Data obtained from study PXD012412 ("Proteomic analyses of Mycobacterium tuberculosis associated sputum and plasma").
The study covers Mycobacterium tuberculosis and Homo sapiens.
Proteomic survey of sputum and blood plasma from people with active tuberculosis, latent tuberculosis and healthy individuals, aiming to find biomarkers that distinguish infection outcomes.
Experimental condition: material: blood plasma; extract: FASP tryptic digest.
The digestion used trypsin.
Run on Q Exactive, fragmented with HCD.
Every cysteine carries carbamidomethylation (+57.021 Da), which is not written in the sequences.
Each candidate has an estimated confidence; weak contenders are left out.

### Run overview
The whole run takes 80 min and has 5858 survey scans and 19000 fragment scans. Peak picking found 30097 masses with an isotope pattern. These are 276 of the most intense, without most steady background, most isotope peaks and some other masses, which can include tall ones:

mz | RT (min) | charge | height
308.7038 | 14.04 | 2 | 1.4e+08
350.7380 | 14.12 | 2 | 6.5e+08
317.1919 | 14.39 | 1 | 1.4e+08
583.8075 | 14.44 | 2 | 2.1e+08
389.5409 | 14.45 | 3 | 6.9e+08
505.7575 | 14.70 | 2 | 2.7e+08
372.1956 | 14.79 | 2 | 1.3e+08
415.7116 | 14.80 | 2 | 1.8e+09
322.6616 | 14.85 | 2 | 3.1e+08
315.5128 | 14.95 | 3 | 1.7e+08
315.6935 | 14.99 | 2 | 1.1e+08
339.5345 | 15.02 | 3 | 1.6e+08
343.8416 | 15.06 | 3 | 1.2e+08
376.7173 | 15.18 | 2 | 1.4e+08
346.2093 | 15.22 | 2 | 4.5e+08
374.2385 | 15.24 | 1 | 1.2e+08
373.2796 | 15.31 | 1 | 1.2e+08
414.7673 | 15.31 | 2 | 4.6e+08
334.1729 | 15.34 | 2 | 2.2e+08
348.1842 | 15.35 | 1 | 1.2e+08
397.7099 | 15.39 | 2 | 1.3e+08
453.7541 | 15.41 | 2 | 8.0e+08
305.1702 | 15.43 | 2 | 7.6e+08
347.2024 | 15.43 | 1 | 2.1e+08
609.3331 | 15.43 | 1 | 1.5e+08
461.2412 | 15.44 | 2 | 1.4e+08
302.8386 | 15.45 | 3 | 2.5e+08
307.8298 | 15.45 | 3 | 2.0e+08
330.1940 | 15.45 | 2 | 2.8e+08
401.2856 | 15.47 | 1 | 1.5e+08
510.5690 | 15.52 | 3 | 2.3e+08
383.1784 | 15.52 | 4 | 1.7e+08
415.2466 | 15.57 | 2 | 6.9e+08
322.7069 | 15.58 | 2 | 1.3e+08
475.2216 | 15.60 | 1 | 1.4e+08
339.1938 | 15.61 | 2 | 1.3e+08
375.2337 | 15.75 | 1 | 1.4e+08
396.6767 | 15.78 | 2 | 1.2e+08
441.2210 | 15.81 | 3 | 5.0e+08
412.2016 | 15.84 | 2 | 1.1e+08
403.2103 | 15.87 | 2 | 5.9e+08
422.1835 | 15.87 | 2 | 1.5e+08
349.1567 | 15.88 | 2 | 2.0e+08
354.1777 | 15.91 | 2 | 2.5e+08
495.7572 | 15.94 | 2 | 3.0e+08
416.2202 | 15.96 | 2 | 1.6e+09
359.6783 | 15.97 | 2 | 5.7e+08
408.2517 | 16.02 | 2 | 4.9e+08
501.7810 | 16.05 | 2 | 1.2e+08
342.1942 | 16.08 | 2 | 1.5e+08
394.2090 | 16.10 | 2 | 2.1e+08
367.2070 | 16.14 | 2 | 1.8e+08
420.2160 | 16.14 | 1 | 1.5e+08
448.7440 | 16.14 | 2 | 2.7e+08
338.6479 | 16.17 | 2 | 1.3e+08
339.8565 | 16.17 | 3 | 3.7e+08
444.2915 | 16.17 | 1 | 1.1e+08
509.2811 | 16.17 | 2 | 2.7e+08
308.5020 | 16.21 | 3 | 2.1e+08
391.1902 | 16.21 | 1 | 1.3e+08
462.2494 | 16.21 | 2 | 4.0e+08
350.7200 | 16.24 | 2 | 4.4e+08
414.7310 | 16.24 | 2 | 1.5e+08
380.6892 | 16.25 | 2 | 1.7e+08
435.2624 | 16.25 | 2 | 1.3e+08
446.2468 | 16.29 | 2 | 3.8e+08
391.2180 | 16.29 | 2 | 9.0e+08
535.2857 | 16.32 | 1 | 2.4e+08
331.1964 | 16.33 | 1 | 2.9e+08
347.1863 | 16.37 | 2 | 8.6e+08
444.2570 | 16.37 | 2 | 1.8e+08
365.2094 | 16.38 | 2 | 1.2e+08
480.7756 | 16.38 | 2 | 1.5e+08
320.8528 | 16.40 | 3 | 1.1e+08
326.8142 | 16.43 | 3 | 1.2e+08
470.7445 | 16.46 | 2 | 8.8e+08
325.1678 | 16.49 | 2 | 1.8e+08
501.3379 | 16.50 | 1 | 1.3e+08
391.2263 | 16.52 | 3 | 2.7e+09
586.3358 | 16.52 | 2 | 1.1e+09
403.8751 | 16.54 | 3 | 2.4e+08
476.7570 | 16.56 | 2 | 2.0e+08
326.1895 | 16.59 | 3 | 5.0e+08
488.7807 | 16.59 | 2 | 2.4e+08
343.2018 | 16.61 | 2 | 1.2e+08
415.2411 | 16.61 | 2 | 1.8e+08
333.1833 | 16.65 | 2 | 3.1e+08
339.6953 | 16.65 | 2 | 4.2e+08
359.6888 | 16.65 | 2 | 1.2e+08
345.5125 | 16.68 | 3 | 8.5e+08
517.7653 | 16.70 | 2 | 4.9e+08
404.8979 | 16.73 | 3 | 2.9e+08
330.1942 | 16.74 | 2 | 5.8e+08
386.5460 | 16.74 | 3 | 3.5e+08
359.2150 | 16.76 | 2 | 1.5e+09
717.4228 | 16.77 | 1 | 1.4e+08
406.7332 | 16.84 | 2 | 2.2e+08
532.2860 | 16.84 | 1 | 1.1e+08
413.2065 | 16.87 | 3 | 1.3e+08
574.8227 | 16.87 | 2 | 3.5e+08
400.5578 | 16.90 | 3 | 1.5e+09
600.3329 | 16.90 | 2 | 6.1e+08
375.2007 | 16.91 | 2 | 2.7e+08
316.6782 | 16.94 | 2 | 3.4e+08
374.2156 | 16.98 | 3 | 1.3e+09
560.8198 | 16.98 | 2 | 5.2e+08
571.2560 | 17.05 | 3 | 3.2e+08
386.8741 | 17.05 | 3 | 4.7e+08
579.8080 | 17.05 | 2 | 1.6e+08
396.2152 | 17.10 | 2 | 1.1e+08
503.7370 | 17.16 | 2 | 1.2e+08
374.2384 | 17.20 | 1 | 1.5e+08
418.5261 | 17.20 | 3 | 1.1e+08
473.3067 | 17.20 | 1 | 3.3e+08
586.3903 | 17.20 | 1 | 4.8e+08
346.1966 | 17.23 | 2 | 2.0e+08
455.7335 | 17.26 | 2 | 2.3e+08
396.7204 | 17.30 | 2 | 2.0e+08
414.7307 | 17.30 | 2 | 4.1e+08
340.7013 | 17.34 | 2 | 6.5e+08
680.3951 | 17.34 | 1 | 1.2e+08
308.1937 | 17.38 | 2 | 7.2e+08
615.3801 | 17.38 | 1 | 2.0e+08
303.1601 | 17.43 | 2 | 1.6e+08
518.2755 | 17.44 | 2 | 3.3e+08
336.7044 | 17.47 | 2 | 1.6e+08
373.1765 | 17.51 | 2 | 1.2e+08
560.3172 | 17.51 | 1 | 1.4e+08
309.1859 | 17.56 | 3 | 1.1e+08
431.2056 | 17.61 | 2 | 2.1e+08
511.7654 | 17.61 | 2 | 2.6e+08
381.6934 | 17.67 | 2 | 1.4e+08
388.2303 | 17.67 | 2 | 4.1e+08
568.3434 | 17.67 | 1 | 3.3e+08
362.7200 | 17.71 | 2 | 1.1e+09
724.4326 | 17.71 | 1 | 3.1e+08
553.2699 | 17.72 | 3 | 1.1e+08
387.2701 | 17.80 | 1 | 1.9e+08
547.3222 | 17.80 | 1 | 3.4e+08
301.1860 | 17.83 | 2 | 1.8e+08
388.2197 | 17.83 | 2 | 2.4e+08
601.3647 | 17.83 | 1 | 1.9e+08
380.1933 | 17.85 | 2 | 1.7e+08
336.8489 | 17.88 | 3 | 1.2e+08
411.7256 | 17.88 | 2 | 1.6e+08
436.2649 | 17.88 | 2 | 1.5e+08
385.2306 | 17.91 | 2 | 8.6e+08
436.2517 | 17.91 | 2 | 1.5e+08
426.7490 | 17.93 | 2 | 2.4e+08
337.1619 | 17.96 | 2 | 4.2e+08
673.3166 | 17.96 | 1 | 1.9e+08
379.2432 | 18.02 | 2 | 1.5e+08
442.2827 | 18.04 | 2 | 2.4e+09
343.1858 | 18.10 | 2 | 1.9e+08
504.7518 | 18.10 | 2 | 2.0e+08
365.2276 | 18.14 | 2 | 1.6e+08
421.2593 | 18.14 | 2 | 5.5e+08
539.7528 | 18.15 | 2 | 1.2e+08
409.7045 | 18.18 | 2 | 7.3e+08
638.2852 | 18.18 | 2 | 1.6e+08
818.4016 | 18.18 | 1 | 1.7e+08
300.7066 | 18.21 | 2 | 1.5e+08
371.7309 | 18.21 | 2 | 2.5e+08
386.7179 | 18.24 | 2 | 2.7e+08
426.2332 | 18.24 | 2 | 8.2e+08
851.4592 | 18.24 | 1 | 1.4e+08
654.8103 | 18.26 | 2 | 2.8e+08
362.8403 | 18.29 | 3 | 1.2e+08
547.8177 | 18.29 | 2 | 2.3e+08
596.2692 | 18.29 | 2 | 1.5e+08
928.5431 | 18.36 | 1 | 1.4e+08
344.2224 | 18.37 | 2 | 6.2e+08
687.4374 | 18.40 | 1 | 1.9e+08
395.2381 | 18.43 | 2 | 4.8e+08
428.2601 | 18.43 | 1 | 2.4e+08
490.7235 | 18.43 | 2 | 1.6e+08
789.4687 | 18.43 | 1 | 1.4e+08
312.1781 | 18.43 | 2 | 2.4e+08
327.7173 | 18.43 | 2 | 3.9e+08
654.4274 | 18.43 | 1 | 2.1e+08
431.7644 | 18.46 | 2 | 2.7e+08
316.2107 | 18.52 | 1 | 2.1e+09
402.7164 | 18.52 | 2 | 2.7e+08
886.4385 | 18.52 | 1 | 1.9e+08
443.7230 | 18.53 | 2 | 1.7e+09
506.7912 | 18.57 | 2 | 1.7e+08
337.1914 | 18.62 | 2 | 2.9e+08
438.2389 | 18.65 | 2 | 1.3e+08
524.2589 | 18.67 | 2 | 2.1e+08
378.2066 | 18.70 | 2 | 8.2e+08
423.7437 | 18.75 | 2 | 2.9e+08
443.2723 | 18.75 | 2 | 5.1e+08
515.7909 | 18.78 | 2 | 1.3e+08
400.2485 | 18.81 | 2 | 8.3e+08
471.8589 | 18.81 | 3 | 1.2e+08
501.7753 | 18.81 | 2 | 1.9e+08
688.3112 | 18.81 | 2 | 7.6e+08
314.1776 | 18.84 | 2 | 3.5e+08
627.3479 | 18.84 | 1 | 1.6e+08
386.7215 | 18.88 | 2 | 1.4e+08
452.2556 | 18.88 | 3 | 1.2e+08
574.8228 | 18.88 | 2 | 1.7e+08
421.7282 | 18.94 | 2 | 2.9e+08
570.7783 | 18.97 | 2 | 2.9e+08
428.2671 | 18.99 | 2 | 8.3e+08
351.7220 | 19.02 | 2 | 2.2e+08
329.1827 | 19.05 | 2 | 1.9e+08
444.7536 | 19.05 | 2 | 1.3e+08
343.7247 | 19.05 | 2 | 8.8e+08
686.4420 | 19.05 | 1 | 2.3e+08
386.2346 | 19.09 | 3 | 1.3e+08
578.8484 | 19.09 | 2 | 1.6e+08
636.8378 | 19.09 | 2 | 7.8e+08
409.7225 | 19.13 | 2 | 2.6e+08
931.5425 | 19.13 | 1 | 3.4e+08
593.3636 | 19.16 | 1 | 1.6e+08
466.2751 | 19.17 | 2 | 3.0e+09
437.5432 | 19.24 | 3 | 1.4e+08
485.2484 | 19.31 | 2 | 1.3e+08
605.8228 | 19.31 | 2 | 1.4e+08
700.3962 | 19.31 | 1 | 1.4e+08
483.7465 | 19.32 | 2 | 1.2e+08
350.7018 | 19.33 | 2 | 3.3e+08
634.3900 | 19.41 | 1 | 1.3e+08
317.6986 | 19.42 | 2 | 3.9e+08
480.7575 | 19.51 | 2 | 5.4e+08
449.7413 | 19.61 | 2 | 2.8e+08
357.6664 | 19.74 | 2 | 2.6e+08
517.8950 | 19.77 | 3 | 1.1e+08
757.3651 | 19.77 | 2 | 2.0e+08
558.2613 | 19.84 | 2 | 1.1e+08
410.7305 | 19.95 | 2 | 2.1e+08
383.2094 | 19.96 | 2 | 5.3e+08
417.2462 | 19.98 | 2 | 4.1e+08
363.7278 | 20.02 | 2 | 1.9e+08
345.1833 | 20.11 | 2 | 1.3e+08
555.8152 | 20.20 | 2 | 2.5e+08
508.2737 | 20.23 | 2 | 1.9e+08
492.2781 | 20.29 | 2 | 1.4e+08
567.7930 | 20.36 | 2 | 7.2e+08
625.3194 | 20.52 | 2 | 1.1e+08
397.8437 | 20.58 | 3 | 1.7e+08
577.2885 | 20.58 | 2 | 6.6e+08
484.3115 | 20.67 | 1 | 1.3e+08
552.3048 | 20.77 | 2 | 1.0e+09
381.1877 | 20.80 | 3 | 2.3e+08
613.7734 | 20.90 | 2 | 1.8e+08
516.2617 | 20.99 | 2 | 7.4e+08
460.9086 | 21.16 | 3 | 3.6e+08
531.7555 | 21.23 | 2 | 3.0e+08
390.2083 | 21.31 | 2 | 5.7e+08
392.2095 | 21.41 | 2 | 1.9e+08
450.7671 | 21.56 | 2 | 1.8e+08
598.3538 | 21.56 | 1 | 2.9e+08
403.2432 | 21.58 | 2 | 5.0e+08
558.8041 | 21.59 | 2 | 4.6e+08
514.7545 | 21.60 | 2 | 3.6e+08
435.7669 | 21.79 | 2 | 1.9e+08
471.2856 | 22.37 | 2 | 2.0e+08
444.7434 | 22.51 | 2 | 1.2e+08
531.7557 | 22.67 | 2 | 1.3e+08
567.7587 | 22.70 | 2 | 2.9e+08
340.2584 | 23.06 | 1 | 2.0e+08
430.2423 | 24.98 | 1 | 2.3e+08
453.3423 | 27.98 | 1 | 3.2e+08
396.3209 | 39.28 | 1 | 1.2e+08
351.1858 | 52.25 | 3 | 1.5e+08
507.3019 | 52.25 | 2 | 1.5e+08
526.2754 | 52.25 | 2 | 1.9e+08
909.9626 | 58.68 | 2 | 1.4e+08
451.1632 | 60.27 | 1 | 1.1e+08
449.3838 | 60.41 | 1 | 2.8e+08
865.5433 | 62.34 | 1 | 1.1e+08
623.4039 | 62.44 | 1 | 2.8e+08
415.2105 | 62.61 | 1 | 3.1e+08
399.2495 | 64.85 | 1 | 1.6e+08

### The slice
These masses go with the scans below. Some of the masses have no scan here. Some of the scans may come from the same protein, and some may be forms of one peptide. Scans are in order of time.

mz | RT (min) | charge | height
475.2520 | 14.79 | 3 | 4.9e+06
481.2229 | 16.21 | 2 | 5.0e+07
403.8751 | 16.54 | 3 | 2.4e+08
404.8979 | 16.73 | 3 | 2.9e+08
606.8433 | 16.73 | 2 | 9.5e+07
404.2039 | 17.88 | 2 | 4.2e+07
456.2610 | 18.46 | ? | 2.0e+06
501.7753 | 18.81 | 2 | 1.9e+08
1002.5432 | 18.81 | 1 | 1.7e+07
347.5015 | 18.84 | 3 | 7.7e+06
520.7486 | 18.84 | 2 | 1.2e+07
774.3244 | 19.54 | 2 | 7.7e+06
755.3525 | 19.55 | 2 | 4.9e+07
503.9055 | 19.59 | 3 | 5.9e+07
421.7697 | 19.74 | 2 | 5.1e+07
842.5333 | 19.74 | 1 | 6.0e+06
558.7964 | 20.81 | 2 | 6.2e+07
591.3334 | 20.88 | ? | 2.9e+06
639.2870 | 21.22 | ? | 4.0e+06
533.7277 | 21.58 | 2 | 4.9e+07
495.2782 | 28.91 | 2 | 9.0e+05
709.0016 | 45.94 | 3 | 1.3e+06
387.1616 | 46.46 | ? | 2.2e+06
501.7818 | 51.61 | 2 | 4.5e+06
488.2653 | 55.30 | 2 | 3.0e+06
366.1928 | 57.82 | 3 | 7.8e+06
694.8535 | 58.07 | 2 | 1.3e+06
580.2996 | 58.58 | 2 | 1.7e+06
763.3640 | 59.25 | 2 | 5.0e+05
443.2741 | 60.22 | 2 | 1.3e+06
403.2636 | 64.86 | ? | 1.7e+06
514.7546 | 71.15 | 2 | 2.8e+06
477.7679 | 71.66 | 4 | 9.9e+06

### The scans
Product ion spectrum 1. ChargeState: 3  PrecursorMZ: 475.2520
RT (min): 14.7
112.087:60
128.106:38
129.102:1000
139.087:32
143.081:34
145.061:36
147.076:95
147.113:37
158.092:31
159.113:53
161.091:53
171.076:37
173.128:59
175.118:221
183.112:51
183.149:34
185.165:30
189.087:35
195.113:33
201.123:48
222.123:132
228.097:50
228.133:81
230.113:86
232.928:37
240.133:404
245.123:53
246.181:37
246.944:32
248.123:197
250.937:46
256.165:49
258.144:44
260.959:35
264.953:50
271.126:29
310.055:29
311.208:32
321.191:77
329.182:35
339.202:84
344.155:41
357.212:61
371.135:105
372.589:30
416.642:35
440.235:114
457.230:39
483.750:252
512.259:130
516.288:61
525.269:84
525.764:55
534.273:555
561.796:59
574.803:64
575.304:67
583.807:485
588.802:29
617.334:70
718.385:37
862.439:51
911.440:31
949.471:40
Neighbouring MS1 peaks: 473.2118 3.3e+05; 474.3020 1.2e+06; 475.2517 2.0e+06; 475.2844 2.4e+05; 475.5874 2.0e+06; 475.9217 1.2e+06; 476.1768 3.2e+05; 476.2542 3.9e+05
Rank 1: EKVTSGSTTTTRR (90%)
Peak assignments:
112.087,immonium R-NH3
145.061,internal SG
158.092,y(1)-NH3
161.091,internal TS-CO
171.076,internal TS-H2O
173.128,internal VT-CO
175.118,y(1)
183.112,internal VT-H2O
189.087,internal TS
201.123,internal VT
240.133,b(2)-H2O
258.144,b(2)
339.202,b(3)-H2O
357.212,b(3)
440.235,y(8)(2+)
483.750,y(9)(2+)
516.288,y(4)-NH3
525.269,y(10)-H2O(2+)
525.764,y(10)-NH3(2+)
534.273,y(10)(2+)
574.803,y(11)-H2O(2+)
575.304,y(11)-H2O(2+) iso1
583.807,y(11)(2+)
617.334,y(5)-NH3
718.385,y(6)-NH3
862.439,y(8)-NH3
949.471,y(9)-NH3

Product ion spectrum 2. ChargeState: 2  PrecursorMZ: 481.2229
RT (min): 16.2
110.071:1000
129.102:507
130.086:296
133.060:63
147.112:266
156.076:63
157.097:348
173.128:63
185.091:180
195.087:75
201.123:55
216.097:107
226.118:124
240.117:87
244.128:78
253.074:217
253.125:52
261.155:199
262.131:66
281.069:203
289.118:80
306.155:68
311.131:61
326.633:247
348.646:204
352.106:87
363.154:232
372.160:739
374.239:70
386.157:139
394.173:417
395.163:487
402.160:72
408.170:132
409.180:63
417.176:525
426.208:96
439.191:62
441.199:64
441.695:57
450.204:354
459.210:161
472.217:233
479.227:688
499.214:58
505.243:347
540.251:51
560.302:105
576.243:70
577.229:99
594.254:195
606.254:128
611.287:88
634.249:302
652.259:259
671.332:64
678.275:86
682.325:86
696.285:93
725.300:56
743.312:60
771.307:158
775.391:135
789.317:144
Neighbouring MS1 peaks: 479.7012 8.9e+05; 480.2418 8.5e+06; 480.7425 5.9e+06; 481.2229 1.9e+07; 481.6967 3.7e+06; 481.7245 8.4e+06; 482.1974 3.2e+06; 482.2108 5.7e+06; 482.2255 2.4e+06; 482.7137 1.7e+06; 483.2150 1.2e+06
Rank 1: unknown

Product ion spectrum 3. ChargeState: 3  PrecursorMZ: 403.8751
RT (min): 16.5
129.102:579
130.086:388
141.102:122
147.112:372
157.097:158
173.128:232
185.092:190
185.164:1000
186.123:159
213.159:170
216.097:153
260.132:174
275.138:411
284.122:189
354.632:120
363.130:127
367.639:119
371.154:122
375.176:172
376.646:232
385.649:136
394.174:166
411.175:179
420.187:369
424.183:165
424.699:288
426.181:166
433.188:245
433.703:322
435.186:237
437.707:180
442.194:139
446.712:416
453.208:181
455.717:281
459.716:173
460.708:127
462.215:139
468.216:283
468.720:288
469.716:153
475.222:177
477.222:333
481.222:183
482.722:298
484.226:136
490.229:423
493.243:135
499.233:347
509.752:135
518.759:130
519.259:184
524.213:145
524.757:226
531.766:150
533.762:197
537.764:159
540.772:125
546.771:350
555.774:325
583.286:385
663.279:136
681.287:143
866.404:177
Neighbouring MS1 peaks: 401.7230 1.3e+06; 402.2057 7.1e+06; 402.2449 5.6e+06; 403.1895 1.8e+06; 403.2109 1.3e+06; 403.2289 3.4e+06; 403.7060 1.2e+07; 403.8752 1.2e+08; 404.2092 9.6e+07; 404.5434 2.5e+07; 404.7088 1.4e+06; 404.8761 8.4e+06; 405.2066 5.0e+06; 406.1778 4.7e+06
Rank 1: VLSPADKTNVK plus a calcium ion in place of two protons (+37.947 Da), site not determined (90%)
Peak assignments:
129.102,y(1)-H2O
130.086,y(1)-NH3
147.112,y(1)
185.164,a(2)
213.159,b(2)
375.176,b(7)(2+)
446.712,y(8)-H2O(2+)
455.717,y(8)(2+)
482.722,b(9)(2+)
490.229,y(9)-H2O(2+)
499.233,y(9)(2+)
546.771,y(10)-H2O(2+)
555.774,y(10)(2+)

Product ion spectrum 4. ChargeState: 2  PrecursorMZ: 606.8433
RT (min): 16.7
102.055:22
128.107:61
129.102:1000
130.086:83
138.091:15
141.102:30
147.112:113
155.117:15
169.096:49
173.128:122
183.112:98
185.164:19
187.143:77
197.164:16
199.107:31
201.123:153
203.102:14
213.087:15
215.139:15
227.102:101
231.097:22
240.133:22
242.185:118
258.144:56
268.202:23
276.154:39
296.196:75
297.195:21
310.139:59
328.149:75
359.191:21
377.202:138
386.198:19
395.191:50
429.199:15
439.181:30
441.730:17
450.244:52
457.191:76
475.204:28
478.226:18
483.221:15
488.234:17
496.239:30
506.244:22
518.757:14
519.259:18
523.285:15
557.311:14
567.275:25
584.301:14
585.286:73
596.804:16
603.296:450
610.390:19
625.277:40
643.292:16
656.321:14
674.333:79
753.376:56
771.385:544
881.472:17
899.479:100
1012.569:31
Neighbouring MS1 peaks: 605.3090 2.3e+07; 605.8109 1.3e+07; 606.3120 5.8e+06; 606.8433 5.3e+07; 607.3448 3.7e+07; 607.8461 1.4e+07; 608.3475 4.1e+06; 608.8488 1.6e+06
Rank 1: VTIKPAPETEK (99%)
Peak assignments:
102.055,immonium E
129.102,y(1)-H2O
130.086,y(1)-NH3
141.102,internal PA-CO
147.112,y(1)
169.096,internal PA
173.128,a(2)
183.112,b(2)-H2O
187.143,internal TI-CO
199.107,internal PE-CO
201.123,b(2)
203.102,internal ET-CO
213.087,internal ET-H2O
215.139,internal TI
227.102,internal PE
231.097,internal ET
242.185,internal IK
258.144,y(2)-H2O
276.154,y(2)
296.196,b(3)-H2O
310.139,internal PET-H2O
328.149,internal PET
359.191,y(3)-H2O
377.202,y(3)
386.198,y(7)(2+)
395.191,internal PAPE
441.730,y(8)-NH3(2+)
450.244,y(8)(2+)
457.191,internal PETE
488.234,y(4)-H2O
496.239,internal PAPET
506.244,y(4)
557.311,y(10)(2+)
585.286,y(5)-H2O
603.296,y(5)
610.390,b(6)
625.277,internal PAPETE
656.321,y(6)-H2O
674.333,y(6)
753.376,y(7)-H2O
771.385,y(7)
881.472,y(8)-H2O
899.479,y(8)
1012.569,y(9)

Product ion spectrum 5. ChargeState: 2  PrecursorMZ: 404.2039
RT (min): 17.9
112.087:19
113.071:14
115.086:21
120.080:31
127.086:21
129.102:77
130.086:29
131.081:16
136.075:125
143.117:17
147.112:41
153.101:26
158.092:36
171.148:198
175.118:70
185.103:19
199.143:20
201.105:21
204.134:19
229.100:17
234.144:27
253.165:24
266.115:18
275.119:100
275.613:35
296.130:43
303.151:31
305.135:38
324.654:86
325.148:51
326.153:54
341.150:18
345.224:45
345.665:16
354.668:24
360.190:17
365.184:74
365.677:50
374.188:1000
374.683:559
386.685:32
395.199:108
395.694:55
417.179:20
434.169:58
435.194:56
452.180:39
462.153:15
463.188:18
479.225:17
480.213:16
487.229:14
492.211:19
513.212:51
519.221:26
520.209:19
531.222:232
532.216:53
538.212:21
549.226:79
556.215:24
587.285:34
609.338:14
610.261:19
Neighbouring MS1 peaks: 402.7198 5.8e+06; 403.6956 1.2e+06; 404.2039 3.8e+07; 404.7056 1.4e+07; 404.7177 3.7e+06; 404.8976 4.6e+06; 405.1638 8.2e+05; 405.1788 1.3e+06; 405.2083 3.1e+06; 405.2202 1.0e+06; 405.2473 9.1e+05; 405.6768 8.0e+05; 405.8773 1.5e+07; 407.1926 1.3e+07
Rank 1: VVPEGIR and a calcium ion in place of two protons (+37.947 Da), position not fixed by the fragments (55%) / none of these (45%)
Peak assignments:
112.087,immonium R-NH3
158.092,y(1)-NH3
171.148,a(2)
175.118,y(1)
199.143,b(2)
296.130,y(5)-H2O(2+)
305.135,y(5)(2+)
345.224,y(3)
345.665,y(6)-H2O(2+)
354.668,y(6)(2+)
395.199,p-H2O(2+)
395.694,p-NH3(2+)
463.188,b(4)
492.211,a(5)
520.209,b(5)

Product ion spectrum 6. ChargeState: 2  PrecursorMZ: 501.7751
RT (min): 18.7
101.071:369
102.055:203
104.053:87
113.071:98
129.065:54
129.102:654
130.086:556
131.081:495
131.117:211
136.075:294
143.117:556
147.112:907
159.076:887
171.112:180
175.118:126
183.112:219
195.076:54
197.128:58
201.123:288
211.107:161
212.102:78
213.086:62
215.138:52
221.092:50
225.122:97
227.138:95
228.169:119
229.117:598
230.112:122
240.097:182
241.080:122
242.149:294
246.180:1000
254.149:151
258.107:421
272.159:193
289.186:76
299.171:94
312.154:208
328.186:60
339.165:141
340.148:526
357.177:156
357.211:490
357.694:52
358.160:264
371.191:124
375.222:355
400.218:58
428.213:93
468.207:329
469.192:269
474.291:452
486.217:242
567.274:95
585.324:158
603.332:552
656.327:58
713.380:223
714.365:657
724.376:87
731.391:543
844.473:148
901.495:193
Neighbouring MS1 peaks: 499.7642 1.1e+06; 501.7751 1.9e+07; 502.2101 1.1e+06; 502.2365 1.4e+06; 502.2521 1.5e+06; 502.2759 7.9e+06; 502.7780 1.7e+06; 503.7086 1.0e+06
Rank 1: TGLQEVEVK (99%)
Peak assignments:
101.071,immonium Q
102.055,immonium E
129.102,y(1)-H2O
130.086,y(1)-NH3
131.081,a(2)
143.117,internal GL-CO
147.112,y(1)
159.076,b(2)
171.112,internal GL
201.123,internal EV-CO
211.107,internal EV-H2O
228.169,y(2)-H2O
229.117,internal EV
230.112,internal QE-CO
240.097,internal QE-H2O
242.149,internal LQ
246.180,y(2)
254.149,b(3)-H2O
258.107,internal QE
272.159,b(3)
299.171,internal GLQ
328.186,internal VEV
339.165,internal QEV-H2O
340.148,internal EVE-H2O
357.177,internal QEV
357.211,y(3)-H2O
358.160,internal EVE
371.191,internal LQE
375.222,y(3)
400.218,b(4)
428.213,internal GLQE
474.291,y(4)
486.217,internal QEVE
585.324,y(5)-H2O
603.332,y(5)
713.380,y(6)-H2O
714.365,y(6)-NH3
731.391,y(6)
844.473,y(7)
901.495,y(8)

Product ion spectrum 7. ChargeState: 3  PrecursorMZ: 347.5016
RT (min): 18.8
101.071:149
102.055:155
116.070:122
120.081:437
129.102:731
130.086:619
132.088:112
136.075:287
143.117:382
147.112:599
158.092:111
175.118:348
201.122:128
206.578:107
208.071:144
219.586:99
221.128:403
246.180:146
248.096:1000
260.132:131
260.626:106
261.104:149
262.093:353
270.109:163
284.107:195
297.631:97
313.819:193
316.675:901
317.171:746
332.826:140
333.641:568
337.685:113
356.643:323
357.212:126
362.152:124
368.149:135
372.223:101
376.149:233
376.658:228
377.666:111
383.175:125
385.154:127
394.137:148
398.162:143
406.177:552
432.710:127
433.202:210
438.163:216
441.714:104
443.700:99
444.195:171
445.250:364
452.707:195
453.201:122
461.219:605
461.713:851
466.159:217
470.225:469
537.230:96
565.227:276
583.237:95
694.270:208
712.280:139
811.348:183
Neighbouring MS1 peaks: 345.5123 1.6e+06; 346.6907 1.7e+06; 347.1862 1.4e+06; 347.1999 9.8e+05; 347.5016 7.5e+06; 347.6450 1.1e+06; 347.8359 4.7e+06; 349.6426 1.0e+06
Rank 1: TGLQEVEVK, carrying a calcium ion in place of two protons (+37.947 Da) at an undetermined site (90%)
Peak assignments:
101.071,immonium Q
102.055,immonium E
129.102,y(1)-H2O
130.086,y(1)-NH3
147.112,y(1)
246.180,y(2)
313.819,y(8)(3+)
357.212,y(3)-H2O
376.658,y(6)-NH3(2+)
432.710,y(7)-H2O(2+)
433.202,y(7)-NH3(2+)
441.714,y(7)(2+)
461.219,y(8)-H2O(2+)
461.713,y(8)-NH3(2+)
466.159,internal GLQE[+37.9469]
470.225,y(8)(2+)

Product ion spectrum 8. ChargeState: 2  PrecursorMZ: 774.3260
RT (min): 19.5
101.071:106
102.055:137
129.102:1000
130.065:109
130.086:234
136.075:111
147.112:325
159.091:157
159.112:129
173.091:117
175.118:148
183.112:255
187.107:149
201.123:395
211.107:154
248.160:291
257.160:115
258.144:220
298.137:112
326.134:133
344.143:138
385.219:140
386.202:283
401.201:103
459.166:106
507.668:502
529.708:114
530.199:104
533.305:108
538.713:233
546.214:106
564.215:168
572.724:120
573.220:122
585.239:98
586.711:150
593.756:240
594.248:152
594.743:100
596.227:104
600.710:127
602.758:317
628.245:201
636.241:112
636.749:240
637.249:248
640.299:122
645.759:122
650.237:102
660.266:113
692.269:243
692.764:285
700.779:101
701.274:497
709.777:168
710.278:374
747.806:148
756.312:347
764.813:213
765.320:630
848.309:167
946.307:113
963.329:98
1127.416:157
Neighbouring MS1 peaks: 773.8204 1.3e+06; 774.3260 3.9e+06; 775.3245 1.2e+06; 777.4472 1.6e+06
Rank 1: EVDLKDYEDQQK with a calcium ion in place of two protons (+37.947 Da) (unlocalised) (90%)
Peak assignments:
101.071,immonium Q
102.055,a(1)
129.102,y(1)-H2O
130.086,y(1)-NH3
136.075,immonium Y
147.112,y(1)
201.123,a(2)
211.107,b(2)-H2O
257.160,y(2)-H2O
258.144,y(2)-NH3
326.134,b(3)-H2O
344.143,b(3)
385.219,y(3)-H2O
386.202,y(3)-NH3
546.214,y(8)(2+)
564.215,b(9)-H2O(2+)
573.220,b(9)(2+)
593.756,y(9)-H2O(2+)
594.248,y(9)-NH3(2+)
602.758,y(9)(2+)
628.245,b(10)-H2O(2+)
637.249,b(10)(2+)
660.266,y(10)(2+)
692.269,b(11)-H2O(2+)
692.764,b(11)-NH3(2+)
701.274,b(11)(2+)
765.320,p-H2O(2+)
848.309,y(6)
946.307,y(7)-NH3
963.329,y(7)
1127.416,b(9)-H2O

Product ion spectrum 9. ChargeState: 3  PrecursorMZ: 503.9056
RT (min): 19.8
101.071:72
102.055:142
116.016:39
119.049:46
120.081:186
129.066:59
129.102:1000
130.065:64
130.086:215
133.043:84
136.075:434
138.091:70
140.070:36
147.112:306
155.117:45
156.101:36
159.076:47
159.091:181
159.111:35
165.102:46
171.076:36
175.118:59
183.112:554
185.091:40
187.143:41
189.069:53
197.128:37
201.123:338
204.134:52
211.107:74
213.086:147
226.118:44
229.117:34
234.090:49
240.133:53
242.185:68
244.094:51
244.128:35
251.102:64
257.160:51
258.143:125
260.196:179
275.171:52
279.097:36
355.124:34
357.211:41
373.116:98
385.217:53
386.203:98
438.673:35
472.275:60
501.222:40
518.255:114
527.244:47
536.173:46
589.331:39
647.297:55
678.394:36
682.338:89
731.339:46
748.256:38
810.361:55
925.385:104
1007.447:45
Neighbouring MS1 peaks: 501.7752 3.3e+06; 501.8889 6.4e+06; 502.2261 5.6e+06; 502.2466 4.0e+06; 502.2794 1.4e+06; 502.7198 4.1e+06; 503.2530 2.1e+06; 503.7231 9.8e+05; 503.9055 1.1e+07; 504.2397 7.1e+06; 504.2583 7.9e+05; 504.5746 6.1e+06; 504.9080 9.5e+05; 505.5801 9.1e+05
Relative to scan 8, this peptide measures about 37.94 Da lighter. The peaks in common include scan 8's y(1). Shifted by that mass, divided by the ion's charge: scan 8's y(6) to 810.361, y(7) to 925.385, y(8)(2+) to 527.244.
Rank 1: EVDLKDYEDQQK (99%)
Peak assignments:
101.071,immonium Q
102.055,a(1)
129.102,y(1)-H2O
130.086,y(1)-NH3
136.075,immonium Y
138.091,y(2)(2+)
147.112,y(1)
201.123,a(2)
211.107,b(2)-H2O
229.117,b(2)
257.160,y(2)-H2O
258.143,y(2)-NH3
275.171,y(2)
357.211,internal DLK
385.217,y(3)-H2O
386.203,y(3)-NH3
518.255,y(4)
527.244,y(8)(2+)
647.297,y(5)
682.338,b(6)-H2O
810.361,y(6)
925.385,y(7)

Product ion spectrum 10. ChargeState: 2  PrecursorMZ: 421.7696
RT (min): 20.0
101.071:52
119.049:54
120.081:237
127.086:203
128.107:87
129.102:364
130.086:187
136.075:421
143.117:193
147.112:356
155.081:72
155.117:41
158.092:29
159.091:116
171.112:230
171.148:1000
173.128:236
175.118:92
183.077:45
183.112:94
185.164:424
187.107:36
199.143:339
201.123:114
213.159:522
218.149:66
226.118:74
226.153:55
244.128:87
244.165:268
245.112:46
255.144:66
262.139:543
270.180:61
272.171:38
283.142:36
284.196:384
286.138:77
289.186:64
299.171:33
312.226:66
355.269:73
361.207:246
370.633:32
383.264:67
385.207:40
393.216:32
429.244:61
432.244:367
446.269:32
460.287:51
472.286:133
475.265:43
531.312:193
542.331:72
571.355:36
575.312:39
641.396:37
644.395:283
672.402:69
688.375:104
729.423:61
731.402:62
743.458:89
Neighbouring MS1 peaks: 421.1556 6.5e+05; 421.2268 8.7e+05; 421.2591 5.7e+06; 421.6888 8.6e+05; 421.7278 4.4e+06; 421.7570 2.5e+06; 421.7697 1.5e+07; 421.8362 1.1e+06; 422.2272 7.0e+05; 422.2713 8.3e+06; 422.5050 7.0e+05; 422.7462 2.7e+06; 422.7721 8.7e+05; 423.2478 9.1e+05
Rank 1: VVLVAVDK (99%)
Peak assignments:
129.102,y(1)-H2O
130.086,y(1)-NH3
147.112,y(1)
171.148,a(2)
199.143,b(2)
244.128,y(2)-H2O
245.112,y(2)-NH3
262.139,y(2)
270.180,internal VAV
284.196,internal LVA
286.138,internal AVD
312.226,b(3)
361.207,y(3)
383.264,internal VLVA
385.207,internal VAVD
432.244,y(4)
531.312,y(5)
644.395,y(6)
743.458,y(7)

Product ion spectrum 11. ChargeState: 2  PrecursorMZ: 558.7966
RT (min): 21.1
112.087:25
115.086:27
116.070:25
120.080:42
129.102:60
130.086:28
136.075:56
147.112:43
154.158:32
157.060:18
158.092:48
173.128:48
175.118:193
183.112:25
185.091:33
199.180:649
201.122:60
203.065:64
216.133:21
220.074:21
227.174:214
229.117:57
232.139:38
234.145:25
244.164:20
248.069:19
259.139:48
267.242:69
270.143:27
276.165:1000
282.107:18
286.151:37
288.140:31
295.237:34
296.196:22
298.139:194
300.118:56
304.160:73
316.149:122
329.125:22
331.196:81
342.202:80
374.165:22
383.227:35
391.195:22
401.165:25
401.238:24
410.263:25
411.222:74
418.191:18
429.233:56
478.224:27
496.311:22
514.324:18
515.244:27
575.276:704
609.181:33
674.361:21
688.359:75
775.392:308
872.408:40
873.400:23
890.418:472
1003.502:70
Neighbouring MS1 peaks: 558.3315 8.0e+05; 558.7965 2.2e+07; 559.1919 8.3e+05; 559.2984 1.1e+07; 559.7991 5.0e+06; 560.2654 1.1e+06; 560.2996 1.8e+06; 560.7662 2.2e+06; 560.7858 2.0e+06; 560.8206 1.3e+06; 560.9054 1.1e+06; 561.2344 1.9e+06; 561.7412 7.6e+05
Rank 1: LLDSLPSDTR (99%)
Peak assignments:
112.087,immonium R-NH3
158.092,y(1)-NH3
173.128,internal SL-CO
175.118,y(1)
183.112,internal SL-H2O
185.091,internal PS
199.180,a(2)
201.122,internal SL
203.065,internal DS
227.174,b(2)
229.117,internal LD
259.139,y(2)-NH3
276.165,y(2)
282.107,internal PSD-H2O
288.140,y(5)(2+)
298.139,internal LDS-H2O
300.118,internal PSD
316.149,internal LDS
342.202,b(3)
374.165,y(3)-NH3
391.195,y(3)
401.165,internal PSDT
401.238,a(4)
411.222,b(4)-H2O
429.233,b(4)
478.224,y(4)
575.276,y(5)
688.359,y(6)
775.392,y(7)
872.408,y(8)-H2O
873.400,y(8)-NH3
890.418,y(8)
1003.502,y(9)

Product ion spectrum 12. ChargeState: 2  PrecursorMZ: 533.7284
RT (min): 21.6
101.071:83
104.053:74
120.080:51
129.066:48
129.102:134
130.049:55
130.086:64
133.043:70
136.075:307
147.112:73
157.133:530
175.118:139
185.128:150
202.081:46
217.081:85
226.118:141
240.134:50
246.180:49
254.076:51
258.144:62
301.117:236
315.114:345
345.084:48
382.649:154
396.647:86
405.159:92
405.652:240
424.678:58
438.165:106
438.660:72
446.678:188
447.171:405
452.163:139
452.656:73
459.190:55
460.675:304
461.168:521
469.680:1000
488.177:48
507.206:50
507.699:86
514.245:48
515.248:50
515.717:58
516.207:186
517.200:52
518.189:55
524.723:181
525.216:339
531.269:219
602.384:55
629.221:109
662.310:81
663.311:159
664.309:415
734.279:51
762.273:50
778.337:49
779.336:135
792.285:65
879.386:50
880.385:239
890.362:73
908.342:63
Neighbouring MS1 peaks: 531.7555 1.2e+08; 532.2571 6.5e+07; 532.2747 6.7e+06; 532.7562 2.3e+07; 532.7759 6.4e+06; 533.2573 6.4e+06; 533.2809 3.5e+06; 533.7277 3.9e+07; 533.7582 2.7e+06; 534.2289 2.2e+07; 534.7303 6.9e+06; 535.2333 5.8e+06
Rank 1: NSLFEYQK and a calcium ion in place of two protons (+37.947 Da), position not fixed by the fragments (50%) / none of these (50%)
Peak assignments:
101.071,immonium Q
120.080,immonium F
129.102,y(1)-H2O
130.086,y(1)-NH3
136.075,immonium Y
147.112,y(1)
202.081,b(2)
258.144,y(2)-NH3
424.678,y(6)-NH3(2+)
524.723,p-H2O(2+)
525.216,p-NH3(2+)
629.221,b(5)
734.279,y(5)-H2O
792.285,b(6)

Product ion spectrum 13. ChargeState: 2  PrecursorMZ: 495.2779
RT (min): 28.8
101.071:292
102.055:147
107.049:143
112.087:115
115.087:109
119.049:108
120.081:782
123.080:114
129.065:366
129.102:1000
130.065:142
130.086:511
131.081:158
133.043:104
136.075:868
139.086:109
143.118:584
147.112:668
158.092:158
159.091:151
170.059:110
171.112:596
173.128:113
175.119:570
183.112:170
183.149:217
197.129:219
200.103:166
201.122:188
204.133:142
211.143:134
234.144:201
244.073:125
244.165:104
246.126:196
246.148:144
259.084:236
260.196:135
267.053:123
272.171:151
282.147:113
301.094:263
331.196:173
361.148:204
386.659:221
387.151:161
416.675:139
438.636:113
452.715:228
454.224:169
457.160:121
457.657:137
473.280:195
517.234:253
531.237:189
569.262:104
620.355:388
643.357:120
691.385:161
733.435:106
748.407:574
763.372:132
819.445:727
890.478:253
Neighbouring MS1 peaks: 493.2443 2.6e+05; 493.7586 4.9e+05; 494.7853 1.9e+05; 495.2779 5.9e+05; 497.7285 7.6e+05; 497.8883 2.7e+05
Rank 1: VAAGAFQGLR (99%)
Peak assignments:
101.071,immonium Q
112.087,immonium R-NH3
120.081,immonium F
143.118,a(2)
158.092,y(1)-NH3
171.112,b(2)
175.119,y(1)
200.103,internal AAG
473.280,y(4)
620.355,y(5)
691.385,y(6)
748.407,y(7)
819.445,y(8)
890.478,y(9)

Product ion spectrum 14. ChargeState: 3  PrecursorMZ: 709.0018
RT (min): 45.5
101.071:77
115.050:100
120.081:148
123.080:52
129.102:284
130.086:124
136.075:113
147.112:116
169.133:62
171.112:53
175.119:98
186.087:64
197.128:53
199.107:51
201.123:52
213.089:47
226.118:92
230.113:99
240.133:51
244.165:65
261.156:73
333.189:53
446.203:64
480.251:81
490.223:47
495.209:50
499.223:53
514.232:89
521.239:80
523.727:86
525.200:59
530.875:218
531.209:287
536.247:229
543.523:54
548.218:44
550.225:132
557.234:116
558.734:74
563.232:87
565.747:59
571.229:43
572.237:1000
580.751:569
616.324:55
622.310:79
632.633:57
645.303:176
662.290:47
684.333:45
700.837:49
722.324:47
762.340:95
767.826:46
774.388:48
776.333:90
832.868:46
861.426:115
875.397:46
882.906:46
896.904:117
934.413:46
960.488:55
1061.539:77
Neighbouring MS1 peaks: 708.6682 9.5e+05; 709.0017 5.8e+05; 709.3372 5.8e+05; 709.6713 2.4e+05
Rank 1: TNFAFRRPCFESLKADK with a calcium ion in place of two protons (+37.947 Da) (unlocalised) (40%) / none of these (60%)
Peak assignments:
120.081,immonium F
129.102,y(1)-H2O
130.086,y(1)-NH3
147.112,y(1)
767.826,b(12)-NH3(2+)
776.333,b(12)(2+)
832.868,b(13)(2+)
896.904,b(14)(2+)

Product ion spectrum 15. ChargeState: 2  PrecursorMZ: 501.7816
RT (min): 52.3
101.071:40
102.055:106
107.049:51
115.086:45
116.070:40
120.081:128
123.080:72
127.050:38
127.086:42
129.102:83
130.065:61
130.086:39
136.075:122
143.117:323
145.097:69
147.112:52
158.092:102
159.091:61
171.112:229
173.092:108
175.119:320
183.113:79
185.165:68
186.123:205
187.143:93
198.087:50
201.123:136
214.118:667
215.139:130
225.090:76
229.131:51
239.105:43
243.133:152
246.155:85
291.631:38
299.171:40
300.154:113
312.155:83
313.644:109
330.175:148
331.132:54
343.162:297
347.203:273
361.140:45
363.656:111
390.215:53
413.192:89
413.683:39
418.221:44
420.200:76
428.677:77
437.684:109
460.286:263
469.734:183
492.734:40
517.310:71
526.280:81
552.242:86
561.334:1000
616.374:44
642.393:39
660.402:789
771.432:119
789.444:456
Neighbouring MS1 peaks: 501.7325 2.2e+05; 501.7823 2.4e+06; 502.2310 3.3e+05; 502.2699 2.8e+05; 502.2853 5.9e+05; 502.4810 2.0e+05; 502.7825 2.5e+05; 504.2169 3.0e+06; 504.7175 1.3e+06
Rank 1: [+43.0058]-GLEVTITAR (85%) / none of these (15%)
Peak assignments:
102.055,immonium E
145.097,internal TA-CO
158.092,y(1)-NH3
173.092,internal TA
175.119,y(1)
183.113,internal VT-H2O
186.123,a(2)
187.143,internal TI-CO
201.123,internal VT
214.118,b(2)
215.139,internal TI
229.131,y(2)-NH3
243.133,internal LE
246.155,y(2)
330.175,y(3)-NH3
343.162,b(3)
347.203,y(3)
460.286,y(4)
561.334,y(5)
642.393,y(6)-H2O
660.402,y(6)
771.432,y(7)-H2O
789.444,y(7)

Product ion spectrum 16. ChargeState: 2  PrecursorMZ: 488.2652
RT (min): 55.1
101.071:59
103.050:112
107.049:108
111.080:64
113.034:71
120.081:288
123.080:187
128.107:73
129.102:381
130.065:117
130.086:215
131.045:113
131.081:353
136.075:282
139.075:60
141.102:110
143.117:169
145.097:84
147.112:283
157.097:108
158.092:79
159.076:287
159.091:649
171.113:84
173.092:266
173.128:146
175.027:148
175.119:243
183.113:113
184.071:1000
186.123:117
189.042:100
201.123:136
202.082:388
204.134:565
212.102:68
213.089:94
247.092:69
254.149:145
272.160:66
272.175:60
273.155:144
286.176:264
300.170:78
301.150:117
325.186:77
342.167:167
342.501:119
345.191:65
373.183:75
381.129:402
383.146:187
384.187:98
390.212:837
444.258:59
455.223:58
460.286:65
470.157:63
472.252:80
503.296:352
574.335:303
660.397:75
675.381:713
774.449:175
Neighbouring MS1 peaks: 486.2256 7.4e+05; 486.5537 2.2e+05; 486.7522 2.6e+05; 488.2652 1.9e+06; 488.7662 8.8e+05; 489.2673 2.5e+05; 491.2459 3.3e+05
Rank 1: NSVTLQWK (98%)
Peak assignments:
101.071,immonium Q
129.102,y(1)-H2O
130.086,y(1)-NH3
147.112,y(1)
159.091,immonium W
184.071,b(2)-H2O
202.082,b(2)
273.155,a(3)
301.150,b(3)
384.187,b(4)-H2O
574.335,y(4)
675.381,y(5)
774.449,y(6)

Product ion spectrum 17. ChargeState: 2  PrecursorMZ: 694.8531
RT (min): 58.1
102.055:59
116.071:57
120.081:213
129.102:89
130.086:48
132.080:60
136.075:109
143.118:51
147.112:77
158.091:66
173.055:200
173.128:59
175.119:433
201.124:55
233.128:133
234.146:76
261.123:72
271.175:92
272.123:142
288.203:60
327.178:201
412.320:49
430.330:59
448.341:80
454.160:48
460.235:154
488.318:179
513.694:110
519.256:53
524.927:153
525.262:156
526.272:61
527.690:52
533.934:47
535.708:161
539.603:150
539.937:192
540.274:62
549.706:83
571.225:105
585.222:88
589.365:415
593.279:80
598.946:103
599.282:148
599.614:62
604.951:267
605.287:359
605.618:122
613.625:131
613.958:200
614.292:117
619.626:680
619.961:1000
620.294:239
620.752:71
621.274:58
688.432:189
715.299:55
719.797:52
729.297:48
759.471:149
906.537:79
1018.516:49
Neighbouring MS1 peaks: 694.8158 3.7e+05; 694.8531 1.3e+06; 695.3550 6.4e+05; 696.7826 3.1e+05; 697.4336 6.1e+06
Rank 1: [+43.0058]-EVVADSVWVDVK (25%) / none of these (75%)
Peak assignments:
102.055,immonium E
129.102,y(1)-H2O
130.086,y(1)-NH3
147.112,y(1)
173.055,b(1)
272.123,b(2)
1018.516,y(9)

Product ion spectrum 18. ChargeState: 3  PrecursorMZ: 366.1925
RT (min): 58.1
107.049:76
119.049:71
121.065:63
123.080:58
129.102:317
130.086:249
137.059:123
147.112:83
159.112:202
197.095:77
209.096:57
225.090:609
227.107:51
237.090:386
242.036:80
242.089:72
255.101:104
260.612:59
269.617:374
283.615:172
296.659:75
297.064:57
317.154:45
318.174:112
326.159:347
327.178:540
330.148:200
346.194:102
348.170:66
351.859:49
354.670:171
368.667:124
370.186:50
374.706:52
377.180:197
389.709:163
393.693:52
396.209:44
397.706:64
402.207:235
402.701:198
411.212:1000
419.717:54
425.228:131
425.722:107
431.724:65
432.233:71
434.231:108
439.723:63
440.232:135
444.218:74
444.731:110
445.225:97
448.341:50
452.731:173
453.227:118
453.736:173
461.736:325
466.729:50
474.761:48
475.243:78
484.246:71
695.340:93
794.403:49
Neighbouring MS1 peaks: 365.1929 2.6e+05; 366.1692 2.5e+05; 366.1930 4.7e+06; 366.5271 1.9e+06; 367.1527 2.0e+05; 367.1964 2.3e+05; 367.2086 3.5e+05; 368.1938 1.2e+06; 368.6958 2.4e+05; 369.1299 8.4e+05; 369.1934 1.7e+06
Rank 1: unidentified

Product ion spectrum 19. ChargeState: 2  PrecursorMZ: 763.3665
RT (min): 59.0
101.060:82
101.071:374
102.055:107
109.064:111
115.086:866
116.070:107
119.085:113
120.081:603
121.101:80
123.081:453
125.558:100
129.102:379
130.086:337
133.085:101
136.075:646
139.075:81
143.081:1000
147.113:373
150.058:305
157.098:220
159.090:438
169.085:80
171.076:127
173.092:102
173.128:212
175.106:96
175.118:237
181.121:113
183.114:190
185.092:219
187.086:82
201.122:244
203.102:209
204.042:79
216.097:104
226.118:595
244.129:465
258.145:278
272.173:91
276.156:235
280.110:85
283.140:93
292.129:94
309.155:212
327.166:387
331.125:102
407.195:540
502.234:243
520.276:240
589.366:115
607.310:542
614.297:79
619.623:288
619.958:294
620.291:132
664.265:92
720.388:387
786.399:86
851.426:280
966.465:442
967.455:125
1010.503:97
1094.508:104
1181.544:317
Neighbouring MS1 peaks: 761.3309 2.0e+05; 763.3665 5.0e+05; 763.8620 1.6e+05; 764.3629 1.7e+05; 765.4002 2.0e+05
Rank 1: [+43.0058]-VTTSQDMLSIMEK (90%)
Peak assignments:
101.071,immonium Q
102.055,immonium E
115.086,a(1)
129.102,y(1)-H2O
130.086,y(1)-NH3
143.081,b(1)
147.113,y(1)
173.128,internal LS-CO
175.106,internal TT-CO
183.114,internal LS-H2O
185.092,internal TT-H2O
201.122,internal LS
203.102,internal TT
216.097,internal SQ
226.118,b(2)-H2O
244.129,b(2)
258.145,y(2)-H2O
276.156,y(2)
327.166,b(3)-H2O
331.125,internal SQD
407.195,y(3)
520.276,y(4)
607.310,y(5)
720.388,y(6)
851.426,y(7)
966.465,y(8)
1094.508,y(9)
1181.544,y(10)

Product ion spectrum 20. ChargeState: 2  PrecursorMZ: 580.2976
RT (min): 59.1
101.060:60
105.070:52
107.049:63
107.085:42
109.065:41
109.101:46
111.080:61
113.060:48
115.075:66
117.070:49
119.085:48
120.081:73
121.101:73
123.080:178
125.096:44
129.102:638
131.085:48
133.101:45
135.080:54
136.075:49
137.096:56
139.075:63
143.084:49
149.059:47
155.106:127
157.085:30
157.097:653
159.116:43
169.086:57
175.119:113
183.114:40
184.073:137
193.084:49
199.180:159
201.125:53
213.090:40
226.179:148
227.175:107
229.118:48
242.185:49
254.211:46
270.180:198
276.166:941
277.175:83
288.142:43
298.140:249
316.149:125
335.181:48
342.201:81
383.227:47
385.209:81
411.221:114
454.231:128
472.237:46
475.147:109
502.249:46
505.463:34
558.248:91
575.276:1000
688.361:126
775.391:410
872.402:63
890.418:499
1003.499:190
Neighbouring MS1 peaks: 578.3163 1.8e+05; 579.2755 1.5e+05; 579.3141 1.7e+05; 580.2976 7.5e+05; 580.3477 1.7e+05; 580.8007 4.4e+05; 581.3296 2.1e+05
Against scan 11, the neutral mass is about 43.00 Da heavier. Recurring here: scan 11's y(1), y(2), y(5), y(5)(2+), y(6), y(7), y(8) and y(9). Shifted by that mass: scan 11's b(2) to 270.180, b(3) to 385.209, b(4) to 472.237.
Rank 1: [+43.0058]-LLDSLPSDTR (85%) / none of these (15%)
Peak assignments:
129.102,a(1)
157.097,b(1)
175.119,y(1)
229.118,internal LD
242.185,a(2)
270.180,b(2)
276.166,y(2)
288.142,y(5)(2+)
298.140,internal LDS-H2O
316.149,internal LDS
385.209,b(3)
454.231,b(4)-H2O
472.237,b(4)
502.249,y(9)(2+)
558.248,y(5)-NH3
575.276,y(5)
688.361,y(6)
775.391,y(7)
872.402,y(8)-H2O
890.418,y(8)
1003.499,y(9)

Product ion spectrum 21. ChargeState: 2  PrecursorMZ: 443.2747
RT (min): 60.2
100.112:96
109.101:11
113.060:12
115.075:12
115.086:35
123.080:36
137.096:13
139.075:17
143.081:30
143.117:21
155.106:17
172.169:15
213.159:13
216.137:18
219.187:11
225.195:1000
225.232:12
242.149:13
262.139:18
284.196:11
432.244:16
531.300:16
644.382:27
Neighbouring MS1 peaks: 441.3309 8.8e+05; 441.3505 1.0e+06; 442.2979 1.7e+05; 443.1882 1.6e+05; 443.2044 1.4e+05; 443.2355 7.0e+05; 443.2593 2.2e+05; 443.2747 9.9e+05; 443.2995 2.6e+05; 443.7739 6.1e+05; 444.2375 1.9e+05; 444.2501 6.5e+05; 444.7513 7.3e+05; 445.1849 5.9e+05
Rank 1: [+43.0058]-VVLVAVDK (40%) / none of these (60%)
Peak assignments:
115.086,a(1)
143.081,b(1)
242.149,b(2)
262.139,y(2)
432.244,y(4)

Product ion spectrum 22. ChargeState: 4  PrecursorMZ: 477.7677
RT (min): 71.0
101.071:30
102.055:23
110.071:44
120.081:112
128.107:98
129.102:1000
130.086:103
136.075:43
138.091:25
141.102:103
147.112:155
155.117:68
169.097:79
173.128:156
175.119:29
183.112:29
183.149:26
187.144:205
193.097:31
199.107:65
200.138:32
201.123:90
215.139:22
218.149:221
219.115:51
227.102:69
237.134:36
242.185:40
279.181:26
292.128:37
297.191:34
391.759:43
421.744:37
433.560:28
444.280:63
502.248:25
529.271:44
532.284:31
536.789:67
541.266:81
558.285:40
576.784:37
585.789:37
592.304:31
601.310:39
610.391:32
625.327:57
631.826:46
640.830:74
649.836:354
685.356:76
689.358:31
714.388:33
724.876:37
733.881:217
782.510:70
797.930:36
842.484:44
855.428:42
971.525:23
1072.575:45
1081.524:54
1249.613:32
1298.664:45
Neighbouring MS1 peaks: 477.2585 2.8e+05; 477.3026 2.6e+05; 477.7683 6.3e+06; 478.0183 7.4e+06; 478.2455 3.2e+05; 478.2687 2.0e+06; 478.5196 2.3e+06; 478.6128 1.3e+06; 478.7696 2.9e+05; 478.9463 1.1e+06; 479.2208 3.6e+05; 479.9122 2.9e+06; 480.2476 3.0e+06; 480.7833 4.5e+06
Compared with scan 4, the neutral mass is about 695.37 Da heavier. The peaks in common include scan 4's b(2), b(6) and y(1). Shifted by that mass, divided by the ion's charge: scan 4's y(2) to 971.525 (y(8) here), y(3) to 1072.575 (y(9) here), y(5) to 1298.664 (y(11) here), y(7)(2+) to 733.881 (y(13)(2+) here), y(8)(2+) to 797.930 (y(14)(2+) here).
Rank 1: VTIKPAPETEKRPQDAK (99%)
Peak assignments:
101.071,immonium Q
102.055,immonium E
129.102,y(1)-H2O
130.086,y(1)-NH3
141.102,internal PA-CO
147.112,y(1)
169.097,internal PA
173.128,a(2)
183.112,b(2)-H2O
187.144,internal TI-CO
199.107,internal PE-CO
200.138,y(2)-H2O
201.123,b(2)
215.139,internal TI
218.149,y(2)
227.102,internal PE
242.185,internal IK
297.191,internal KPA
421.744,y(7)(2+)
433.560,y(11)(3+)
532.284,y(14)(3+)
536.789,y(9)(2+)
541.266,y(5)-NH3
558.285,y(5)
592.304,y(10)-H2O(2+)
601.310,y(10)(2+)
610.391,b(6)
640.830,y(11)-H2O(2+)
649.836,y(11)(2+)
685.356,y(12)(2+)
714.388,y(6)
724.876,y(13)-H2O(2+)
733.881,y(13)(2+)
797.930,y(14)(2+)
842.484,y(7)
971.525,y(8)
1072.575,y(9)
1298.664,y(11)

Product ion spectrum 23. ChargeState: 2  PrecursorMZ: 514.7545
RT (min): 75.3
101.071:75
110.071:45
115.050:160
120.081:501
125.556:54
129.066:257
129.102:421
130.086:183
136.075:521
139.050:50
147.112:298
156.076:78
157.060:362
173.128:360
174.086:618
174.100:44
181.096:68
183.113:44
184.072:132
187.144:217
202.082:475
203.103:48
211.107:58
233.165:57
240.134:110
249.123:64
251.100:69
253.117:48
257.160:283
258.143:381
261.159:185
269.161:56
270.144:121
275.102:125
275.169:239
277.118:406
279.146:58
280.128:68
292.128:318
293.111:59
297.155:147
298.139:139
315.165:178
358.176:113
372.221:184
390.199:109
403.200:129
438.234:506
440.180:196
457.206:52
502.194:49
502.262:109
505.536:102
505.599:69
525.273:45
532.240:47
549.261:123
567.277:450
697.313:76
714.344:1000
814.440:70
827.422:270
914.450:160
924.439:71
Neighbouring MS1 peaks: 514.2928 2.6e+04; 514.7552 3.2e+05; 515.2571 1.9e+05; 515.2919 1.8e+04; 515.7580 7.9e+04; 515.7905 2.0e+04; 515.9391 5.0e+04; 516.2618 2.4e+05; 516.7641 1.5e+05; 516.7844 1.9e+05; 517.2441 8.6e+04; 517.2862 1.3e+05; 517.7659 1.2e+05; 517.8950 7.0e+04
Rank 1: NSLFEYQK (99%)
Peak assignments:
101.071,immonium Q
120.081,immonium F
129.102,y(1)-H2O
130.086,y(1)-NH3
136.075,immonium Y
147.112,y(1)
174.086,a(2)
184.072,b(2)-H2O
202.082,b(2)
233.165,internal LF-CO
249.123,internal FE-CO
257.160,y(2)-H2O
258.143,y(2)-NH3
261.159,internal LF
275.102,internal EY-H2O
275.169,y(2)
277.118,internal FE
292.128,internal YQ
293.111,internal EY
297.155,b(3)-H2O
298.139,b(3)-NH3
315.165,b(3)
390.199,internal LFE
438.234,y(3)
440.180,internal FEY
549.261,y(4)-H2O
567.277,y(4)
697.313,y(5)-NH3
714.344,y(5)
827.422,y(6)
914.450,y(7)

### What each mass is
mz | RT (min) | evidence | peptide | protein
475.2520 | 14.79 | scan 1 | EKVTSGSTTTTRR | FGA
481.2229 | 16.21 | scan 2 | unassigned | -
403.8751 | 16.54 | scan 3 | VLSPADKTNVK and a calcium ion in place of two protons (+37.947 Da), position not fixed by the fragments | HBA1 (or a close relative)
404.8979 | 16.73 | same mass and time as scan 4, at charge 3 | VTIKPAPETEK | C3
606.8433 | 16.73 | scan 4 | VTIKPAPETEK | C3
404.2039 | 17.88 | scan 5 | VVPEGIR and a calcium ion in place of two protons (+37.947 Da), position not fixed by the fragments (uncertain) | C3, if the peptide is right
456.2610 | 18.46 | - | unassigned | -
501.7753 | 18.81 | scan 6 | TGLQEVEVK | C3
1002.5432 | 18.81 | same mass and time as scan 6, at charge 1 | TGLQEVEVK | C3
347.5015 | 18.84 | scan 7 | TGLQEVEVK plus a calcium ion in place of two protons (+37.947 Da), site not determined | C3
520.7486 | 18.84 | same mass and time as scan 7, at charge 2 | TGLQEVEVK and a calcium ion in place of two protons (+37.947 Da), position not fixed by the fragments | C3
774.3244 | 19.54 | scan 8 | EVDLKDYEDQQK with a calcium ion in place of two protons (+37.947 Da); the site is not settled | FGA
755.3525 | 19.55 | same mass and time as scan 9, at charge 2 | EVDLKDYEDQQK | FGA
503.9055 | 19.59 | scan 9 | EVDLKDYEDQQK | FGA
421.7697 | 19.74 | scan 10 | VVLVAVDK | C3
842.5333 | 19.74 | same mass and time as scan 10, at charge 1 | VVLVAVDK | C3
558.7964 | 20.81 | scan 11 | LLDSLPSDTR | SERPING1
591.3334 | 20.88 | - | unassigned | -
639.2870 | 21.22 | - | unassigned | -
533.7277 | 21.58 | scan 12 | NSLFEYQK with a calcium ion in place of two protons (+37.947 Da); the site is not settled (uncertain) | FGA, if the peptide is right
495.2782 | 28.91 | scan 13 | VAAGAFQGLR | LRG1
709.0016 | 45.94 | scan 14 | TNFAFRRPCFESLKADK plus a calcium ion in place of two protons (+37.947 Da), site not determined (only a guess) | AFM, if the peptide is right
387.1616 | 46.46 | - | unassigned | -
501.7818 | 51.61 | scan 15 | [+43.0058]-GLEVTITAR | C3
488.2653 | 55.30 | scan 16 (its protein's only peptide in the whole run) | NSVTLQWK | TTN (rests on one peptide)
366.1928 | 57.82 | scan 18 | unassigned | -
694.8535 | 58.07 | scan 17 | [+43.0058]-EVVADSVWVDVK (only a guess) | C3, if the peptide is right
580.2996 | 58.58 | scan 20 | [+43.0058]-LLDSLPSDTR | SERPING1
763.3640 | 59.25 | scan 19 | [+43.0058]-VTTSQDMLSIMEK | SERPING1
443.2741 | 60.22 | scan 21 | [+43.0058]-VVLVAVDK (only a guess) | C3, if the peptide is right
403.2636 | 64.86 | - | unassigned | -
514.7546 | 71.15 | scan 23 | NSLFEYQK | FGA
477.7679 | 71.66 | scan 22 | VTIKPAPETEKRPQDAK | C3

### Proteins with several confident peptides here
- Scans 1, 8, 9 and 23: 3 peptides of Fibrinogen alpha chain (FGA, P02671). These scans cover residues 90-97, 191-202 and 447-459 of its 866 residues. Scan 12 may belong here too.
- Scans 4, 6, 7, 10, 15 and 22: 5 peptides of Complement C3 (C3, P01024). These scans cover residues 250-258, 593-600, 905-913 and 1365-1381 of its 1663 residues. Scans 5, 17 and 21 may belong here too.
- Scans 11, 19 and 20: 2 peptides of Plasma protease C1 inhibitor (SERPING1, P05155). These scans cover residues 277-286 and 403-415 of its 500 residues.